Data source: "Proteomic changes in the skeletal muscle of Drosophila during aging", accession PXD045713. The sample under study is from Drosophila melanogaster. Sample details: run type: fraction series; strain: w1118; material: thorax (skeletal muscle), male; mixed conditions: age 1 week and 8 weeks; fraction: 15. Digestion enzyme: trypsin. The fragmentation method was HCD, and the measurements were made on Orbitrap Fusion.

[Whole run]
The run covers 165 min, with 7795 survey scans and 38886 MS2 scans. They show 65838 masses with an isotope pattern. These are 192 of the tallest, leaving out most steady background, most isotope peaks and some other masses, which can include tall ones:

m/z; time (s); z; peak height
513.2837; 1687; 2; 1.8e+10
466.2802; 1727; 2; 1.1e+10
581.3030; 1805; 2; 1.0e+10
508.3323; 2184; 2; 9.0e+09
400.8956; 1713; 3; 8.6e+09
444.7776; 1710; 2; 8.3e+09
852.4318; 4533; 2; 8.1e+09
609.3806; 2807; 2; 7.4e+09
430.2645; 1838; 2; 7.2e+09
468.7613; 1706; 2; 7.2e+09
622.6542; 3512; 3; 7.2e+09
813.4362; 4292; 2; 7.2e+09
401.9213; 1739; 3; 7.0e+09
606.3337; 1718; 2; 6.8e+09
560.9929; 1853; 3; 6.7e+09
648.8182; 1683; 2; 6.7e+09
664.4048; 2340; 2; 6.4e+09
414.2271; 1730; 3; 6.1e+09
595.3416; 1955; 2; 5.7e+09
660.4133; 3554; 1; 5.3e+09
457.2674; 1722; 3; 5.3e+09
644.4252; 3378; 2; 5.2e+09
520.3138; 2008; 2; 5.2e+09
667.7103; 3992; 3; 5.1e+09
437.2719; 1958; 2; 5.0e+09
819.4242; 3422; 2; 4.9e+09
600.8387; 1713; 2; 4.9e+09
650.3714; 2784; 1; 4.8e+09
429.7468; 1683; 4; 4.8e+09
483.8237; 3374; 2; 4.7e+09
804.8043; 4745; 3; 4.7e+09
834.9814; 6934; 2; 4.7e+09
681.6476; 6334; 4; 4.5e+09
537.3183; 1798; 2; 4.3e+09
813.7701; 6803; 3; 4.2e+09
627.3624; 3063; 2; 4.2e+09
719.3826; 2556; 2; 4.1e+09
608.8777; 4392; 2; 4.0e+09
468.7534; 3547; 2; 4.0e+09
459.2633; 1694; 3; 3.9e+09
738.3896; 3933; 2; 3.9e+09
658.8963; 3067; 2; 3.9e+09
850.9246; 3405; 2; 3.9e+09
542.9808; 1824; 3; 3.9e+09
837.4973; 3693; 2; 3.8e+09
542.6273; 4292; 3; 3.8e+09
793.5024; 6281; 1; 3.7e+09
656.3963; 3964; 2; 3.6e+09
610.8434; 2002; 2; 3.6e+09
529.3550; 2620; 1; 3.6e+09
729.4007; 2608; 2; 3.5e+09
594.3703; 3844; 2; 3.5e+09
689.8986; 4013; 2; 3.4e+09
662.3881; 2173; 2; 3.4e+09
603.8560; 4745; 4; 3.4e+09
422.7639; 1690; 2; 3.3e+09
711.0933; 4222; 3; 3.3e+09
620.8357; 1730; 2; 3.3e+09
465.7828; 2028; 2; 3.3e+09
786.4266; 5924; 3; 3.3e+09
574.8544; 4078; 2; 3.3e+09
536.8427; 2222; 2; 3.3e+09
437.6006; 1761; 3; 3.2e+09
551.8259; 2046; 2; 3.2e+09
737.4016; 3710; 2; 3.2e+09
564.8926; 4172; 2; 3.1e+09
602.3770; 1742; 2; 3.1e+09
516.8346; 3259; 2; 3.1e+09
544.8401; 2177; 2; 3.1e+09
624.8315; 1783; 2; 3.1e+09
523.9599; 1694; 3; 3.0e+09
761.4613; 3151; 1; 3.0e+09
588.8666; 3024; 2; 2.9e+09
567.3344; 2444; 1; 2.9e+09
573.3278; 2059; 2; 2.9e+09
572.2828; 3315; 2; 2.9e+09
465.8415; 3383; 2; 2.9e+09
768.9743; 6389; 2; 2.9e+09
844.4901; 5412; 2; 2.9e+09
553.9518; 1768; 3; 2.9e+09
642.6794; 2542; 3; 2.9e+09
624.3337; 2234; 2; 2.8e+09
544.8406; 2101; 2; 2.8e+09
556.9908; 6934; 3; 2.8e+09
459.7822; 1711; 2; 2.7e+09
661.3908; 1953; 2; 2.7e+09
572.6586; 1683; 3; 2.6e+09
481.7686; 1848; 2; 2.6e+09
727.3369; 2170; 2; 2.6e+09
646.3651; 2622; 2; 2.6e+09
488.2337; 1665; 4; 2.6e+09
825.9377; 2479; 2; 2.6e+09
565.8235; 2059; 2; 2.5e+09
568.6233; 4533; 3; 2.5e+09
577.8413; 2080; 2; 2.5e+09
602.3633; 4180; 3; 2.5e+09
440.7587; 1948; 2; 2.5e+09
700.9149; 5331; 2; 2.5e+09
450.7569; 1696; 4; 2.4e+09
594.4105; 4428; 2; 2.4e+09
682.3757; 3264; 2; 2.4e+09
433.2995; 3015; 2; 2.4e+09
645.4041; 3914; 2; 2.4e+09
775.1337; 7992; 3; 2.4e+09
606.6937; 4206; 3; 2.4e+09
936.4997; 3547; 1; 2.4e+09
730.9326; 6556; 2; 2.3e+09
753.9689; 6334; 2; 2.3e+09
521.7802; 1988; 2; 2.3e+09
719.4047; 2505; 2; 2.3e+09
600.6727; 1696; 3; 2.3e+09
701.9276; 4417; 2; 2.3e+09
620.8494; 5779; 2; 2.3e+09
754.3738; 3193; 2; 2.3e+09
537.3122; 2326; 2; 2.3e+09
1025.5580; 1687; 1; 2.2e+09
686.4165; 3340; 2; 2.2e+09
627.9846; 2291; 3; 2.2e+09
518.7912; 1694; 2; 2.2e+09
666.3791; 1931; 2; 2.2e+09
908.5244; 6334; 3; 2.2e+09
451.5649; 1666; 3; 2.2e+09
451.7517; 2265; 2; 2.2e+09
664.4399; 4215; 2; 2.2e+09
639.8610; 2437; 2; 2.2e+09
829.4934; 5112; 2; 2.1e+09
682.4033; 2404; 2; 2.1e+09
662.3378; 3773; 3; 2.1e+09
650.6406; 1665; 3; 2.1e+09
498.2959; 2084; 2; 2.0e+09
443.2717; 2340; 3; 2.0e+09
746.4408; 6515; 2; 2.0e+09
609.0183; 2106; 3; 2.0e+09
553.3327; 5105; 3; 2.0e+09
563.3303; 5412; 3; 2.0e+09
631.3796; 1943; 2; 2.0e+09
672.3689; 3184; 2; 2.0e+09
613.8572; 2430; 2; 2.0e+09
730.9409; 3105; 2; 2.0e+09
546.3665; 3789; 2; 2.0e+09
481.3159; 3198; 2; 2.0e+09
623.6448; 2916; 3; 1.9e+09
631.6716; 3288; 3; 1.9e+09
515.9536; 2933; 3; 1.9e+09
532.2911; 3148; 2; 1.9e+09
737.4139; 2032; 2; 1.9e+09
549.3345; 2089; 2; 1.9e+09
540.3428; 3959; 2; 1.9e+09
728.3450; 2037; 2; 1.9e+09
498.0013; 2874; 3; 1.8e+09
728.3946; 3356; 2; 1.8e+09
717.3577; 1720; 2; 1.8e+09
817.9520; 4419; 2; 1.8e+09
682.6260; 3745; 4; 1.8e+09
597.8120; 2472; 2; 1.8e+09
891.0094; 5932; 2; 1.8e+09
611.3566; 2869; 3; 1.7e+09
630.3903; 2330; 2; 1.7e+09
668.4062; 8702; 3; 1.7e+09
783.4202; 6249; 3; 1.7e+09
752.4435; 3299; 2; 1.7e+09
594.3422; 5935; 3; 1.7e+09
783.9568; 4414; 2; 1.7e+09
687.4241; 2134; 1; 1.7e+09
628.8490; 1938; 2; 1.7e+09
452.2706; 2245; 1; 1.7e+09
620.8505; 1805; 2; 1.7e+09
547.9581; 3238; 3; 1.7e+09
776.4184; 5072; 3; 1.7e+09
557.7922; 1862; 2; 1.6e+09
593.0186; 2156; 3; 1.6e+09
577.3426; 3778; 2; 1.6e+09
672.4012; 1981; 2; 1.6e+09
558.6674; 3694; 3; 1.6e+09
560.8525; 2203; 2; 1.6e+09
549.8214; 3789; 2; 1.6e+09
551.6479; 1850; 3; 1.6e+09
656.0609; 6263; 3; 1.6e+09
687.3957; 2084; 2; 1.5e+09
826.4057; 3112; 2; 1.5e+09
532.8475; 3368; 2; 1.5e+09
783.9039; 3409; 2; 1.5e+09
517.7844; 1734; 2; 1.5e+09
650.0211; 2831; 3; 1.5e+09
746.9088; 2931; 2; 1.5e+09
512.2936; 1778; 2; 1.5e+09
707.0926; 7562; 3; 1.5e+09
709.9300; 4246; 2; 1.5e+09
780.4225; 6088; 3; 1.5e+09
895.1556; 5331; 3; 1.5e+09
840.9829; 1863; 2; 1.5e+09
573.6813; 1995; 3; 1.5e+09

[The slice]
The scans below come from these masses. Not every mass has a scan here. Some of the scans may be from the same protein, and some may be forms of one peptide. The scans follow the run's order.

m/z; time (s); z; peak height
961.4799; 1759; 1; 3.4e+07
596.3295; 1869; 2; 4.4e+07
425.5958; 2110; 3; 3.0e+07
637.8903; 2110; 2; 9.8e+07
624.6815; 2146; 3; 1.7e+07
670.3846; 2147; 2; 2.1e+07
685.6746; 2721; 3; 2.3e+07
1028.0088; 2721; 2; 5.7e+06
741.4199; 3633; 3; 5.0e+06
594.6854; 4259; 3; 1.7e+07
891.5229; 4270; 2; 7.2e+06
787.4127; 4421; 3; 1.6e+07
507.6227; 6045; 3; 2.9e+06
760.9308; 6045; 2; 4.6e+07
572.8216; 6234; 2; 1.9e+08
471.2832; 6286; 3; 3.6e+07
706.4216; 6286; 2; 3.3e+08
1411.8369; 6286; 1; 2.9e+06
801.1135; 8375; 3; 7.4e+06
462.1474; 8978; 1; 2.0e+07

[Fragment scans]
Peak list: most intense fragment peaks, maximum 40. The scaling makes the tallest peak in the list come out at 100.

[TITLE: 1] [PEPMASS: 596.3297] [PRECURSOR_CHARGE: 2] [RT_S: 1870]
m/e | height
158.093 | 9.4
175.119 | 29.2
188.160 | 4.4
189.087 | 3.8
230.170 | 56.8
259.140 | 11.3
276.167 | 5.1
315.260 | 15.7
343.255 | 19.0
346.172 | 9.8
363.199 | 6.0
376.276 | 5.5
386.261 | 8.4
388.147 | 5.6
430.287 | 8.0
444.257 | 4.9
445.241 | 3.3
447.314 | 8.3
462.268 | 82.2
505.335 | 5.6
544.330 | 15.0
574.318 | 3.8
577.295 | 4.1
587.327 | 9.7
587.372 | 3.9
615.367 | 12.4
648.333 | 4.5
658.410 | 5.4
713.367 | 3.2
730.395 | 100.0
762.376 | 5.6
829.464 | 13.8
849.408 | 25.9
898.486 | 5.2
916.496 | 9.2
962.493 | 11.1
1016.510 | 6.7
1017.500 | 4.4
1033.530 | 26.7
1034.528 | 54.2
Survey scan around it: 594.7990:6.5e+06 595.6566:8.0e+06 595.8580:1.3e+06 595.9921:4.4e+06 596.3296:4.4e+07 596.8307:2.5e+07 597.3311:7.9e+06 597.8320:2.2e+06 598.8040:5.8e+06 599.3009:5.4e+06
Assignments: 158.09 y1-NH3; 175.12 y1; 189.09 internal ST; 230.17 intact tag; 259.14 y2-NH3; 276.17 y2; 315.26 a1; 343.26 b1; 346.17 y3-NH3; 363.20 y3; 388.15 internal SNAD; 430.29 b2; 444.26 y4-H2O; 445.24 y4-NH3; 462.27 y4; 544.33 b3; 577.30 y5; 587.33 precursor-H2O++; 587.37 a4; 615.37 b4; 648.33 y6; 713.37 b5-NH3; 730.40 b5; 762.38 y7; 829.46 b6; 849.41 y8; 898.49 b7-H2O; 916.50 b7
Top candidate: (tmt)-LSNADVSTR
Est. probability: 99%
Protein: LD24308p (orion, Q9W3M4)

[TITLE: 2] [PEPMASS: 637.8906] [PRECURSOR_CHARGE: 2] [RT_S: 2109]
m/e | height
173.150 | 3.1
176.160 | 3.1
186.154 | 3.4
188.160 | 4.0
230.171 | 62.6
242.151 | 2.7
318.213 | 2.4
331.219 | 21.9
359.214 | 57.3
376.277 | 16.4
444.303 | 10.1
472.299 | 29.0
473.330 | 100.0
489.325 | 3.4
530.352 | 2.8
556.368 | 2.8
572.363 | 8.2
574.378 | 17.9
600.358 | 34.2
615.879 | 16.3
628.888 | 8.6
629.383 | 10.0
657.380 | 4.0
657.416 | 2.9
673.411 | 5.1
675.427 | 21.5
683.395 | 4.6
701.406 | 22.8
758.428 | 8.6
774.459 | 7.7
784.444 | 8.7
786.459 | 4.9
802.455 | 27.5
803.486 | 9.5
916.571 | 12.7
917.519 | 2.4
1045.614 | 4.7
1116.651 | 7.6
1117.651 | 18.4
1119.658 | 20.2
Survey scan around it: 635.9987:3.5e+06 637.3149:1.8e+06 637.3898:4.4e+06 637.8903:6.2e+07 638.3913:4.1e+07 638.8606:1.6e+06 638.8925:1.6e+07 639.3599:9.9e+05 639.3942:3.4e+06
Assignments: 230.17 intact tag; 242.15 internal LQ; 331.22 a1; 359.21 b1; 376.28 y1; 444.30 a2; 472.30 b2; 473.33 y2; 556.37 y3-H2O; 572.36 a3; 574.38 y3; 600.36 b3; 628.89 precursor-H2O++; 629.38 precursor-NH3++; 657.42 y4-H2O; 673.41 a4; 675.43 y4; 683.40 b4-H2O; 701.41 b4; 774.46 a5; 784.44 b5-H2O; 786.46 y5-NH3; 802.46 b5; 803.49 y5; 916.57 y6
Top candidate: (tmt)-ELQTTPK(tmt)
Est. probability: 99%
Protein: Muscle-specific protein 300 kDa (Msp300, M9MRD1)

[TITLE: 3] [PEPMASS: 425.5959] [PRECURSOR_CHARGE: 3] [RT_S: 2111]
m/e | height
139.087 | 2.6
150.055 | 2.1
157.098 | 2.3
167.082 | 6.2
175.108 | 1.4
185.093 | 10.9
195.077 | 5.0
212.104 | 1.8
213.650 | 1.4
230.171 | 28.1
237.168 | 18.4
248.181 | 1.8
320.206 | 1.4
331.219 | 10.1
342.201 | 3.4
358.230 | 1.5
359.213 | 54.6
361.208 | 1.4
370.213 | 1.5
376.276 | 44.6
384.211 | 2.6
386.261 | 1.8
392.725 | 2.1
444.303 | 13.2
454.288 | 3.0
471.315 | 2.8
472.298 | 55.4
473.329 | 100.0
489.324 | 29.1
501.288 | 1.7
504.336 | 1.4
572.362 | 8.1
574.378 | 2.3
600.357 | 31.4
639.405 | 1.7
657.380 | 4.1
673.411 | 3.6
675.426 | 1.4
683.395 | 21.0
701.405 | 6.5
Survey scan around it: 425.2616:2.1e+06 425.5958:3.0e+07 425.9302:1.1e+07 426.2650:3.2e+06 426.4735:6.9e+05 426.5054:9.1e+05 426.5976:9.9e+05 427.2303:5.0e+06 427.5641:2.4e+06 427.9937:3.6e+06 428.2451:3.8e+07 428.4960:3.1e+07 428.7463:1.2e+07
The same neutral mass as scan 2, in a different charge state and at about the same time. Recurring here: scan 2's b1, b2, b3, b4, y1, y2, y3 and y4.
Assignments: 230.17 intact tag; 237.17 y2++; 331.22 a1; 359.21 b1; 376.28 y1; 444.30 a2; 454.29 b2-H2O; 472.30 b2; 473.33 y2; 572.36 a3; 574.38 y3; 600.36 b3; 673.41 a4; 675.43 y4; 683.40 b4-H2O; 701.41 b4
Top candidate: (tmt)-ELQTTPK(tmt)
Est. probability: 99%
Protein: Muscle-specific protein 300 kDa (Msp300, M9MRD1)

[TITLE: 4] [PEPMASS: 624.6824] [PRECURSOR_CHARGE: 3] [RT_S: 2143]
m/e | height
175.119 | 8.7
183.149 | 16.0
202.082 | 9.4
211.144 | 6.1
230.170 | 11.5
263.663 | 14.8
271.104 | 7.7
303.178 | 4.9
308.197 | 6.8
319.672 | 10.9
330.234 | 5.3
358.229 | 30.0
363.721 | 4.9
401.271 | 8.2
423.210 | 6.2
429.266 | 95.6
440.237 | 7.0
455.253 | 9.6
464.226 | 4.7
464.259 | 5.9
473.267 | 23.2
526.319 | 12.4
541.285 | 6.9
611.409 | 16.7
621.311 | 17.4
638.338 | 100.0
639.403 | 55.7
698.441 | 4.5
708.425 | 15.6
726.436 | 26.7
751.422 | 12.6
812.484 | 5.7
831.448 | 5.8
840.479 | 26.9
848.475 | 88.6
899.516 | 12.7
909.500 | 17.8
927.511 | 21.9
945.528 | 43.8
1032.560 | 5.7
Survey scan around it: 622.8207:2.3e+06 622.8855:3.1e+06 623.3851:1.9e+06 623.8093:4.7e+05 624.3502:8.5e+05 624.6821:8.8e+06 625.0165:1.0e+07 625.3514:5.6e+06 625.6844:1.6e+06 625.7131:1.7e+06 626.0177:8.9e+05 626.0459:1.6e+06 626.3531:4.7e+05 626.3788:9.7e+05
Assignments: 175.12 y1; 183.15 internal PI-CO; 202.08 internal SN; 211.14 internal PI; 230.17 intact tag; 303.18 y2; 308.20 internal PPI; 319.67 y5++; 330.23 a1; 358.23 b1; 401.27 a2; 423.21 y3-NH3; 429.27 b2; 440.24 y3; 464.23 internal PTHQ; 464.26 y8-H2O++; 473.27 y8++; 526.32 b3; 541.29 y4; 611.41 a4; 621.31 y5-NH3; 638.34 y5; 639.40 b4; 698.44 a5; 708.43 b5-H2O; 726.44 b5; 751.42 y6; 812.48 a6; 831.45 y7-NH3; 840.48 b6; 848.48 y7; 899.52 a7; 909.50 b7-H2O; 927.51 b7; 945.53 y8; 1032.56 y9
Top candidate: (tmt)-QAPISNSPPIPTHQR
Est. probability: 99%
Protein: Transforming acidic coiled-coil protein, isoform K (tacc, A0A0B4JD97)

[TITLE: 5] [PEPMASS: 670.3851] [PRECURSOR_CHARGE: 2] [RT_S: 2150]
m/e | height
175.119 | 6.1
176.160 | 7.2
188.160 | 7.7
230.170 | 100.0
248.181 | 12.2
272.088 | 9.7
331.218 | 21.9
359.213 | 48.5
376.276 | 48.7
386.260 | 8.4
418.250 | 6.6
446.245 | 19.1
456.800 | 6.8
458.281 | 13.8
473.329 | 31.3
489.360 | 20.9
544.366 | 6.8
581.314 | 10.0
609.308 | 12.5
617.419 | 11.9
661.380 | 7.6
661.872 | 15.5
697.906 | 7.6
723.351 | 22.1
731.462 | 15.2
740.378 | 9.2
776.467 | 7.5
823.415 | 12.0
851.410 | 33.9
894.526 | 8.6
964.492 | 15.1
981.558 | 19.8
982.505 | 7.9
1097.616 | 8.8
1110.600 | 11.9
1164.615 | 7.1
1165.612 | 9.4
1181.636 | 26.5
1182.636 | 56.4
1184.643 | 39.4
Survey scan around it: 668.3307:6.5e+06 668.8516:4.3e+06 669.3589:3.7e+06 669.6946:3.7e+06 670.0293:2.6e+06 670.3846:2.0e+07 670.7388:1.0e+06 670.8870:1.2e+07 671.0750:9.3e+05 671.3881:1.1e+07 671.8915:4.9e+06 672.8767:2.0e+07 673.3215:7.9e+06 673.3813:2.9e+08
Assignments: 230.17 intact tag; 331.22 a1; 359.21 b1; 376.28 y1; 418.25 a2; 446.25 b2; 489.36 y2; 581.31 a3; 609.31 b3; 617.42 y3; 661.38 precursor-H2O++; 661.87 precursor-NH3++; 723.35 b4; 731.46 y4; 823.42 a5; 851.41 b5; 894.53 y5; 964.49 b6; 981.56 y6
Top candidate: (tmt)-ESYNQLK(tmt)
Est. probability: 99%
Protein: Globin (glob1, Q9U1K3)

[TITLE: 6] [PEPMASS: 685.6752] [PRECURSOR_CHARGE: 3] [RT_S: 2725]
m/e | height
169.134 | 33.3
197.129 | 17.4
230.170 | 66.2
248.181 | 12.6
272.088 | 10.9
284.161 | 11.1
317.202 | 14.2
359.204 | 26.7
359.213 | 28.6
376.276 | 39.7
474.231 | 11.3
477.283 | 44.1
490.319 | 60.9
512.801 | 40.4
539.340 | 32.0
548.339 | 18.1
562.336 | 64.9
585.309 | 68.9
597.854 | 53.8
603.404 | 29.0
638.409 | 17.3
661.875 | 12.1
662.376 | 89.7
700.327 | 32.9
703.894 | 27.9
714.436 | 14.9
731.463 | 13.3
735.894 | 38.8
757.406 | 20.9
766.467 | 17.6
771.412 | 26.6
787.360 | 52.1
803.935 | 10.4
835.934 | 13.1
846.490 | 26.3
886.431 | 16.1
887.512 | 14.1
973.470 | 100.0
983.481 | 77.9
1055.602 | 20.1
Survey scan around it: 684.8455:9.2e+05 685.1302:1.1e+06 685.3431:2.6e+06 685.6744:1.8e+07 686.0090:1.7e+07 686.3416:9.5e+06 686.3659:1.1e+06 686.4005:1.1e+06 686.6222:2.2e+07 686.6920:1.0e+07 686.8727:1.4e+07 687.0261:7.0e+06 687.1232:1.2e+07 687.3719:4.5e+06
Assignments: 230.17 intact tag; 284.16 internal PVS; 359.20 y3; 359.21 b1; 474.23 y4; 585.31 b3; 700.33 y6; 771.41 b5; 787.36 y7; 886.43 y8; 973.47 b7; 983.48 y9
Top candidate: (tmt)-EPEVSSDVPVSPEDSPR
Est. probability: 99%
Protein: Muscle-specific protein 300 kDa (Msp300, M9MRD1)

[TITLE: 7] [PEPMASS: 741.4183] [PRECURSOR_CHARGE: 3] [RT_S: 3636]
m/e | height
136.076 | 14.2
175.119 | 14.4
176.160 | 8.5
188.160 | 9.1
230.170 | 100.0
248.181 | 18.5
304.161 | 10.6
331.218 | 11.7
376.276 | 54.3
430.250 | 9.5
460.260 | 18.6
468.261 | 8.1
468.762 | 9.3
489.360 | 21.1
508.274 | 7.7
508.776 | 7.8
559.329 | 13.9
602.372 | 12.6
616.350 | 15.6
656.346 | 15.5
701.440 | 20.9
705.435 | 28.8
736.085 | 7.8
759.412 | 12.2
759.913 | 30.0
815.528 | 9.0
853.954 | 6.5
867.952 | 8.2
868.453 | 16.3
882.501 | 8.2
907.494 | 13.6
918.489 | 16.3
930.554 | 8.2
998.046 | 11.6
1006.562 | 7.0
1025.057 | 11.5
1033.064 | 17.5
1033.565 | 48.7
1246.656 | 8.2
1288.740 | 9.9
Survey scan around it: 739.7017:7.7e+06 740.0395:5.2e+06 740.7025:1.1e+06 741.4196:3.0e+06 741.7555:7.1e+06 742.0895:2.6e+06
Assignments: 136.08 imm(Y); 230.17 intact tag; 331.22 b1; 376.28 y1; 460.26 b2; 468.26 b6++; 468.76 b6++ iso1; 489.36 y2; 508.27 b7-NH3++; 508.78 b7-NH3++ iso1; 559.33 b3; 616.35 b4; 705.44 y4; 759.41 b12++; 907.49 y6; 918.49 b6-NH3; 1006.56 y7
Top candidate: (tmt)-TEVGYRPLAVSDSELK(tmt)
Est. probability: 99%
Protein: Histone PARylation factor 1-like (CG1218, Q9VNI3)

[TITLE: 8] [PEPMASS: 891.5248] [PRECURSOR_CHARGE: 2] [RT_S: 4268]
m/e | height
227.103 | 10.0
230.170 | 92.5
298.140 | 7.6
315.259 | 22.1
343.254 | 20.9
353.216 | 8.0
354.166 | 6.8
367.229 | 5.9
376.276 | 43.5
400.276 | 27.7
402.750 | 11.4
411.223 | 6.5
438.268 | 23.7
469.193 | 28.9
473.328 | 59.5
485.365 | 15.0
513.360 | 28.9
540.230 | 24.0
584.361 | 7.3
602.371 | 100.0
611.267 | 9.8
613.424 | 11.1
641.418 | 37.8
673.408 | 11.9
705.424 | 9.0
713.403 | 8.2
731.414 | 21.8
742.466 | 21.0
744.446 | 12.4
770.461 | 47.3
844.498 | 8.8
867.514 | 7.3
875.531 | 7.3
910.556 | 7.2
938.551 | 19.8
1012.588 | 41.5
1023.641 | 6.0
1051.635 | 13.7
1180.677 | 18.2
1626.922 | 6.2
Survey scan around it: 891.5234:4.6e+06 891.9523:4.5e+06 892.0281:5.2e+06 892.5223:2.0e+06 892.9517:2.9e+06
Assignments: 227.10 internal EP; 230.17 intact tag; 298.14 internal EPA; 315.26 a1; 343.25 b1; 376.28 y1; 400.28 b2; 411.22 internal EPAI; 485.37 a3; 513.36 b3; 584.36 y3-H2O; 602.37 y3; 613.42 a4; 641.42 b4; 713.40 y4-H2O; 731.41 y4; 742.47 a5; 770.46 b5; 844.50 y5; 867.51 b6; 910.56 a7; 938.55 b7; 1012.59 y7; 1023.64 a8; 1051.64 b8; 1180.68 b9
Top candidate: (tmt)-IGLQEPAIEPEK(tmt)
Est. probability: 99%
Protein: Muscle-specific protein 300 kDa (Msp300, M9MRD1)

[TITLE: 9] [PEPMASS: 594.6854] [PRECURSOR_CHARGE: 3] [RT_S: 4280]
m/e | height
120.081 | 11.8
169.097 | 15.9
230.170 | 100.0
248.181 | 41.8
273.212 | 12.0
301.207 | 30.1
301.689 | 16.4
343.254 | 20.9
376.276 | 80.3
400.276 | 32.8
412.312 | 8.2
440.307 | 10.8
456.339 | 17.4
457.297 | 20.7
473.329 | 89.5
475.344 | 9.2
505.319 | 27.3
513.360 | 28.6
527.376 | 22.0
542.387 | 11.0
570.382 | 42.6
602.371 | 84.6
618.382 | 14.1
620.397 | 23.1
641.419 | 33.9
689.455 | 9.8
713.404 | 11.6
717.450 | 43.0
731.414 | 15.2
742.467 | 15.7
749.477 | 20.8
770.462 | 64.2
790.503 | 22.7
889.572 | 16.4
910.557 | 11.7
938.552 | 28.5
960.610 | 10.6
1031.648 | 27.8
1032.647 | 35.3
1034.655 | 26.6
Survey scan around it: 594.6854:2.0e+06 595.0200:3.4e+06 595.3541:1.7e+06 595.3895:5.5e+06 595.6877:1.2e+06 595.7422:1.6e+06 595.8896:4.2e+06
Same neutral mass as scan 8, at another charge and at about the same time. Shared peaks include that scan's b2, b3, b4, b5, b7, y1, y3 and y4.
Assignments: 230.17 intact tag; 301.69 y3++; 343.25 b1; 376.28 y1; 400.28 b2; 505.32 y2; 513.36 b3; 602.37 y3; 641.42 b4; 713.40 y4-H2O; 731.41 y4; 742.47 a5; 770.46 b5; 910.56 a7; 938.55 b7
Top candidate: (tmt)-IGLQEPAIEPEK(tmt)
Est. probability: 99%
Protein: Muscle-specific protein 300 kDa (Msp300, M9MRD1)

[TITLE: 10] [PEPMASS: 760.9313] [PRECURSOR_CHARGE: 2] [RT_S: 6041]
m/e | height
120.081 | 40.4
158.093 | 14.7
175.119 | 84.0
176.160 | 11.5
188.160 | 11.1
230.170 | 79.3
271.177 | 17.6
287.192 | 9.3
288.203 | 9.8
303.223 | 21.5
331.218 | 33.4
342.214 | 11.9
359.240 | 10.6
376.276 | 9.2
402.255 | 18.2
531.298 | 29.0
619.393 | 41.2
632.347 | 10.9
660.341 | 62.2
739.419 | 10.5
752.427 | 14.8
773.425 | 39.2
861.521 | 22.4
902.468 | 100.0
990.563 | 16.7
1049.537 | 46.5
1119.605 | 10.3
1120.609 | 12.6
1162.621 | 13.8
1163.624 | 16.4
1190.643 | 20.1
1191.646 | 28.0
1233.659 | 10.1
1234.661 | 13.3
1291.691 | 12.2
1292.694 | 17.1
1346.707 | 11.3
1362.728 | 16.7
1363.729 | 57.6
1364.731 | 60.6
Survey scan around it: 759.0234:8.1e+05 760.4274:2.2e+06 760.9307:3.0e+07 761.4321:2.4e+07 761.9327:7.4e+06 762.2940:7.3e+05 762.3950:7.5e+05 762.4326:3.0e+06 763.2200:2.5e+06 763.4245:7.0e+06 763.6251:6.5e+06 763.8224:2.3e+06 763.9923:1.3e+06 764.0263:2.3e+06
Assignments: 120.08 imm(F); 158.09 y1-NH3; 175.12 y1; 230.17 intact tag; 271.18 y2-NH3; 288.20 y2; 303.22 a1; 331.22 b1; 342.21 y3-NH3; 359.24 y3; 402.26 b2; 531.30 b3; 619.39 y5; 632.35 a4; 660.34 b4; 773.43 b5; 861.52 y7; 902.47 b6; 990.56 y8; 1049.54 b7; 1119.61 y9; 1120.61 y9 iso1; 1162.62 b8; 1163.62 b8 iso1; 1190.64 y10; 1191.65 y10 iso1; 1233.66 b9; 1234.66 b9 iso1
Top candidate: (tmt)-TAEELEFLALR
Est. probability: 99%
Protein: Transforming acidic coiled-coil protein, isoform K (tacc, A0A0B4JD97)

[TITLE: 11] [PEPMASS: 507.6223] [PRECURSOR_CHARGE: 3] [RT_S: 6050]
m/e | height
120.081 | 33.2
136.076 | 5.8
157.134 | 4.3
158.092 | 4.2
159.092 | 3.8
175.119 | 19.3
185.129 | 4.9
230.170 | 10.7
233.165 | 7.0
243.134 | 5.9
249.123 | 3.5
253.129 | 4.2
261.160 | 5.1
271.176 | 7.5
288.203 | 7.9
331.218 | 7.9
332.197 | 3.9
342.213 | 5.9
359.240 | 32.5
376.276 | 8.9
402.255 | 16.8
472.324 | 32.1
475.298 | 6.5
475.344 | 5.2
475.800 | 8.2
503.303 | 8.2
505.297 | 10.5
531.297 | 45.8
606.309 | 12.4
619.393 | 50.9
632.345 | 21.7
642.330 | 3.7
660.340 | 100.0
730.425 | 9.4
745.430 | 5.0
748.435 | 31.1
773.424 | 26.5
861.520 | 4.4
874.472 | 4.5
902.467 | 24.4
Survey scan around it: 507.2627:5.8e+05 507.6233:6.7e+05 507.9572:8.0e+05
The same neutral mass as scan 10, in a different charge state and at about the same time. The peaks in common include that scan's b4, b5, b6, y1, y2, y3, y5 and y7.
Assignments: 120.08 imm(F); 157.13 internal LA-CO; 158.09 y1-NH3; 175.12 y1; 185.13 internal LA; 230.17 intact tag; 233.17 internal FL-CO; 243.13 internal EL; 261.16 internal FL; 271.18 y2-NH3; 288.20 y2; 331.22 b1; 332.20 internal FLA; 342.21 y3-NH3; 359.24 y3; 402.26 b2; 472.32 y4; 503.30 a3; 531.30 b3; 619.39 y5; 632.35 a4; 642.33 b4-H2O; 660.34 b4; 730.43 y6-H2O; 745.43 a5; 748.44 y6; 773.42 b5; 861.52 y7; 874.47 a6; 902.47 b6
Top candidate: (tmt)-TAEELEFLALR
Est. probability: 99%
Protein: Transforming acidic coiled-coil protein, isoform K (tacc, A0A0B4JD97)

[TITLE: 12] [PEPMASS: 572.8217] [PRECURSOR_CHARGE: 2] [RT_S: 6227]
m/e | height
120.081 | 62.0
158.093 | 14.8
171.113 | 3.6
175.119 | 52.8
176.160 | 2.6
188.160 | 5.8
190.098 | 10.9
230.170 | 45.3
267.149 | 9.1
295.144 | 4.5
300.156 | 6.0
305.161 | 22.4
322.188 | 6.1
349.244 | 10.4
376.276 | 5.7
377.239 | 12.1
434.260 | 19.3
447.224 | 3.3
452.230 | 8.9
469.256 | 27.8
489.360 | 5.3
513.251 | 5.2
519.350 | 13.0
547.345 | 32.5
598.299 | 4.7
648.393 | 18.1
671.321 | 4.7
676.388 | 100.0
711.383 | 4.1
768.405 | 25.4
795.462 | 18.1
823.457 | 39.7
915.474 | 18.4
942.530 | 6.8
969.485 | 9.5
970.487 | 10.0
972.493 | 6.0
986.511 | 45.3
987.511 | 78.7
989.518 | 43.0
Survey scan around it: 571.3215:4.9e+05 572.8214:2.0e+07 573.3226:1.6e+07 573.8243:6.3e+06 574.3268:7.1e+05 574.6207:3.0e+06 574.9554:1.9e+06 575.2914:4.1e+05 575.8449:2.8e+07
Assignments: 120.08 imm(F); 158.09 y1-NH3; 171.11 internal GL; 175.12 y1; 230.17 intact tag; 267.15 internal FF-CO; 295.14 internal FF; 300.16 internal GLE; 305.16 y2-NH3; 322.19 y2; 349.24 a1; 377.24 b1; 434.26 b2; 447.22 internal GLEF; 452.23 y3-NH3; 469.26 y3; 519.35 a3; 547.35 b3; 598.30 y4; 648.39 a4; 676.39 b4; 711.38 y5; 768.41 y6; 795.46 a5; 823.46 b5
Top candidate: (tmt)-FGLEFFR
Est. probability: 99%
Protein: SD22712p (CG5377, Q8MRU8)

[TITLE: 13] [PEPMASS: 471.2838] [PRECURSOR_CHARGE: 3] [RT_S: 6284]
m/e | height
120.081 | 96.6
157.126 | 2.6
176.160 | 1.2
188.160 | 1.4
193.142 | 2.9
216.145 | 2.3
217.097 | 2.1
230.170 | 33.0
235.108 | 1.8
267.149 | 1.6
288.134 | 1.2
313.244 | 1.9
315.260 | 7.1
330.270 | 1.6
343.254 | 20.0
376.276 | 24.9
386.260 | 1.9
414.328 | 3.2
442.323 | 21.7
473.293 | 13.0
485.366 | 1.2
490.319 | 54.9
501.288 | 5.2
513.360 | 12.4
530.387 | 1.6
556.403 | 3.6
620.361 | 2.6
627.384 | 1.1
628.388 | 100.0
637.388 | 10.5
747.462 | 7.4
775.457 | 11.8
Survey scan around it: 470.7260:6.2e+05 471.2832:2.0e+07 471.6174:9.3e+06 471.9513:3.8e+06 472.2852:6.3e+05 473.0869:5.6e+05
Assignments: 120.08 imm(F); 230.17 intact tag; 315.26 a1; 343.25 b1; 376.28 y1; 414.33 a2; 442.32 b2; 473.29 y2-NH3; 485.37 a3; 490.32 y2; 513.36 b3; 620.36 y3-NH3; 628.39 b4; 637.39 y3; 747.46 a5; 775.46 b5
Top candidate: (tmt)-LVADFFNK(tmt)
Est. probability: 99%
Protein: SD22712p (CG5377, Q8MRU8)

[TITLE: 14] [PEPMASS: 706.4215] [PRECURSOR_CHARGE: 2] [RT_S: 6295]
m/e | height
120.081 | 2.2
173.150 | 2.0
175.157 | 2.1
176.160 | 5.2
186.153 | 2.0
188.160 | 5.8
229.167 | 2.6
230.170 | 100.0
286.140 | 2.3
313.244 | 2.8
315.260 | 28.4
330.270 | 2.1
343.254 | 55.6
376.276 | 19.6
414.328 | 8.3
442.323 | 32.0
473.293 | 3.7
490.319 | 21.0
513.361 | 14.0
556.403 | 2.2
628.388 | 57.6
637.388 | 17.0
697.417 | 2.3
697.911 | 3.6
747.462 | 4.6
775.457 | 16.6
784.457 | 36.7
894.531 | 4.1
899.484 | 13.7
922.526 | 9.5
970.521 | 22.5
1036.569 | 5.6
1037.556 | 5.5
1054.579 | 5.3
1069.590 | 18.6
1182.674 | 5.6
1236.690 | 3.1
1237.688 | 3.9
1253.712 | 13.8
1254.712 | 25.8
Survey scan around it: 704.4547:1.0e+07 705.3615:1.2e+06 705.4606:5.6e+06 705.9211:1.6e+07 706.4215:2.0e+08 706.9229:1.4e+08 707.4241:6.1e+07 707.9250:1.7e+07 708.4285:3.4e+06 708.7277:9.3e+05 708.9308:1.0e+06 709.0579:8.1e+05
Same neutral mass as scan 13, at another charge and at about the same time. The peaks in common include that scan's b1, b2, b3, b4, b5, y1, y2 and y3.
Assignments: 120.08 imm(F); 230.17 intact tag; 286.14 internal VAD; 315.26 a1; 343.25 b1; 376.28 y1; 414.33 a2; 442.32 b2; 473.29 y2-NH3; 490.32 y2; 513.36 b3; 628.39 b4; 637.39 y3; 697.42 precursor-H2O++; 697.91 precursor-NH3++; 747.46 a5; 775.46 b5; 784.46 y4; 894.53 a6; 899.48 y5; 922.53 b6; 970.52 y6; 1036.57 b7; 1069.59 y7
Top candidate: (tmt)-LVADFFNK(tmt)
Est. probability: 99%
Protein: SD22712p (CG5377, Q8MRU8)

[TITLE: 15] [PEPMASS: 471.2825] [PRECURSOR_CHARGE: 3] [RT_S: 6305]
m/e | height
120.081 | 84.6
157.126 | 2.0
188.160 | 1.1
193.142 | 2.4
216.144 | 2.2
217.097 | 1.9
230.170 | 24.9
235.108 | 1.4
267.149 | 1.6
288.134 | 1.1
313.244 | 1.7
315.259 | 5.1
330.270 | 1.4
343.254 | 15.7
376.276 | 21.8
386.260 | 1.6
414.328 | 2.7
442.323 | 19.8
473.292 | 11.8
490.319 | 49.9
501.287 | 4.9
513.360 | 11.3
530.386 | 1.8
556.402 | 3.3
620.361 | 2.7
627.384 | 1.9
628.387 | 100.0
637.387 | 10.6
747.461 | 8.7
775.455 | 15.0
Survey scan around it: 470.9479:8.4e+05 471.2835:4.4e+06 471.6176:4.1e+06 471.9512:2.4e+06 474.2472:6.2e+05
The same neutral mass as scan 14, at another charge and at about the same time. Shared peaks include that scan's b1, b2, b3, b4, b5, y1, y2 and y3.
Assignments: 120.08 imm(F); 230.17 intact tag; 315.26 a1; 343.25 b1; 376.28 y1; 414.33 a2; 442.32 b2; 473.29 y2-NH3; 490.32 y2; 513.36 b3; 620.36 y3-NH3; 628.39 b4; 637.39 y3; 747.46 a5; 775.46 b5
Top candidate: (tmt)-LVADFFNK(tmt)
Est. probability: 99%
Protein: SD22712p (CG5377, Q8MRU8)

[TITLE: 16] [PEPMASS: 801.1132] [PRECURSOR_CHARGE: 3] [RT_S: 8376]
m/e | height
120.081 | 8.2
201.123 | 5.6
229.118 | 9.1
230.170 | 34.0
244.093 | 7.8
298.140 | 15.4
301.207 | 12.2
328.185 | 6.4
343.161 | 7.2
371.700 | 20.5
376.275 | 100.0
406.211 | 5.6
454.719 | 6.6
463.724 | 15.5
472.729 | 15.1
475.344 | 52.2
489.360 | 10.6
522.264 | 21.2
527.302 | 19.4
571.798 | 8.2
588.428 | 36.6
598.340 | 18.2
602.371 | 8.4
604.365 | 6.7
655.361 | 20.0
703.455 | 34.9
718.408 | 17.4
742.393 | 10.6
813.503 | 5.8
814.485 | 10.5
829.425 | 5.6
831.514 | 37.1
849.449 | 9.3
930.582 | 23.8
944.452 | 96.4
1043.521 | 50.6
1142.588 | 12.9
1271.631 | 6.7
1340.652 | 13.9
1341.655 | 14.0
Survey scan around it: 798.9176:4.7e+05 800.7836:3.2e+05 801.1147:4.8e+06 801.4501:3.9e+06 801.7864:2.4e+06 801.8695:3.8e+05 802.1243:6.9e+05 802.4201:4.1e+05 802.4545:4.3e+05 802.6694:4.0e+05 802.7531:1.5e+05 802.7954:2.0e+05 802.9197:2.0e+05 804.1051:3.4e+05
Assignments: 201.12 internal SL; 229.12 internal VE; 230.17 intact tag; 244.09 internal QD; 298.14 internal PEA; 301.21 b1; 328.19 internal VVE; 343.16 internal VQD; 376.28 y1; 475.34 y2; 527.30 b3; 588.43 y3; 598.34 b4; 655.36 b5; 703.46 y4; 742.39 b6; 813.50 y5-H2O; 814.49 y5-NH3; 829.43 b7; 831.51 y5; 930.58 y6; 944.45 b8; 1043.52 b9; 1142.59 b10; 1271.63 b11; 1340.65 b12-H2O; 1341.66 b12-H2O iso1
Top candidate: (tmt)-APEAGSSDVVESLVQDLVK(tmt)
Est. probability: 99%
Protein: Muscle-specific protein 300 kDa (Msp300, M9MRD1)

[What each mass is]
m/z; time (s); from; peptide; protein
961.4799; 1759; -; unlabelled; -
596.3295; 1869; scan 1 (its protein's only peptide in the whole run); (tmt)-LSNADVSTR; orion (rests on one peptide)
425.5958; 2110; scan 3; (tmt)-ELQTTPK(tmt); Msp300
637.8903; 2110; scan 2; (tmt)-ELQTTPK(tmt); Msp300
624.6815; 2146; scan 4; (tmt)-QAPISNSPPIPTHQR; tacc
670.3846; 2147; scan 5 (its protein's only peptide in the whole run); (tmt)-ESYNQLK(tmt); glob1 (rests on one peptide)
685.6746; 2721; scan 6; (tmt)-EPEVSSDVPVSPEDSPR; Msp300
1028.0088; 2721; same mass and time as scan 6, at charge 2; (tmt)-EPEVSSDVPVSPEDSPR; Msp300
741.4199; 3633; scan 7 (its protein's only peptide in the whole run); (tmt)-TEVGYRPLAVSDSELK(tmt); CG1218 (rests on one peptide)
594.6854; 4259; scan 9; (tmt)-IGLQEPAIEPEK(tmt); Msp300
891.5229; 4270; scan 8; (tmt)-IGLQEPAIEPEK(tmt); Msp300
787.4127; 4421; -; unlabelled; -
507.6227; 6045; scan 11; (tmt)-TAEELEFLALR; tacc
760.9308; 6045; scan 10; (tmt)-TAEELEFLALR; tacc
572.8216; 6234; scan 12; (tmt)-FGLEFFR; SD22712p (Q8MRU8)
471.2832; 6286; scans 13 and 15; (tmt)-LVADFFNK(tmt); SD22712p (Q8MRU8)
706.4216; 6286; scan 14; (tmt)-LVADFFNK(tmt); SD22712p (Q8MRU8)
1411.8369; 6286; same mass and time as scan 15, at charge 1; (tmt)-LVADFFNK(tmt); SD22712p (Q8MRU8)
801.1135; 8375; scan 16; (tmt)-APEAGSSDVVESLVQDLVK(tmt); Msp300
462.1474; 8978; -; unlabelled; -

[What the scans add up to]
- Scans 2, 3, 6, 8, 9 and 16: 4 peptides of Muscle-specific protein 300 kDa (Msp300, M9MRD1). These scans cover residues 9427-9443, 9619-9625, 9630-9648 and 10617-10628 of its 12345 residues.
- Scans 4, 10 and 11: 2 peptides of Transforming acidic coiled-coil protein, isoform K (tacc, A0A0B4JD97). These scans cover residues 579-589 and 842-856 of its 1322 residues.
- Scans 12, 13, 14 and 15: 2 peptides of SD22712p (CG5377, Q8MRU8). These scans cover residues 93-99 and 269-276 of its 278 residues.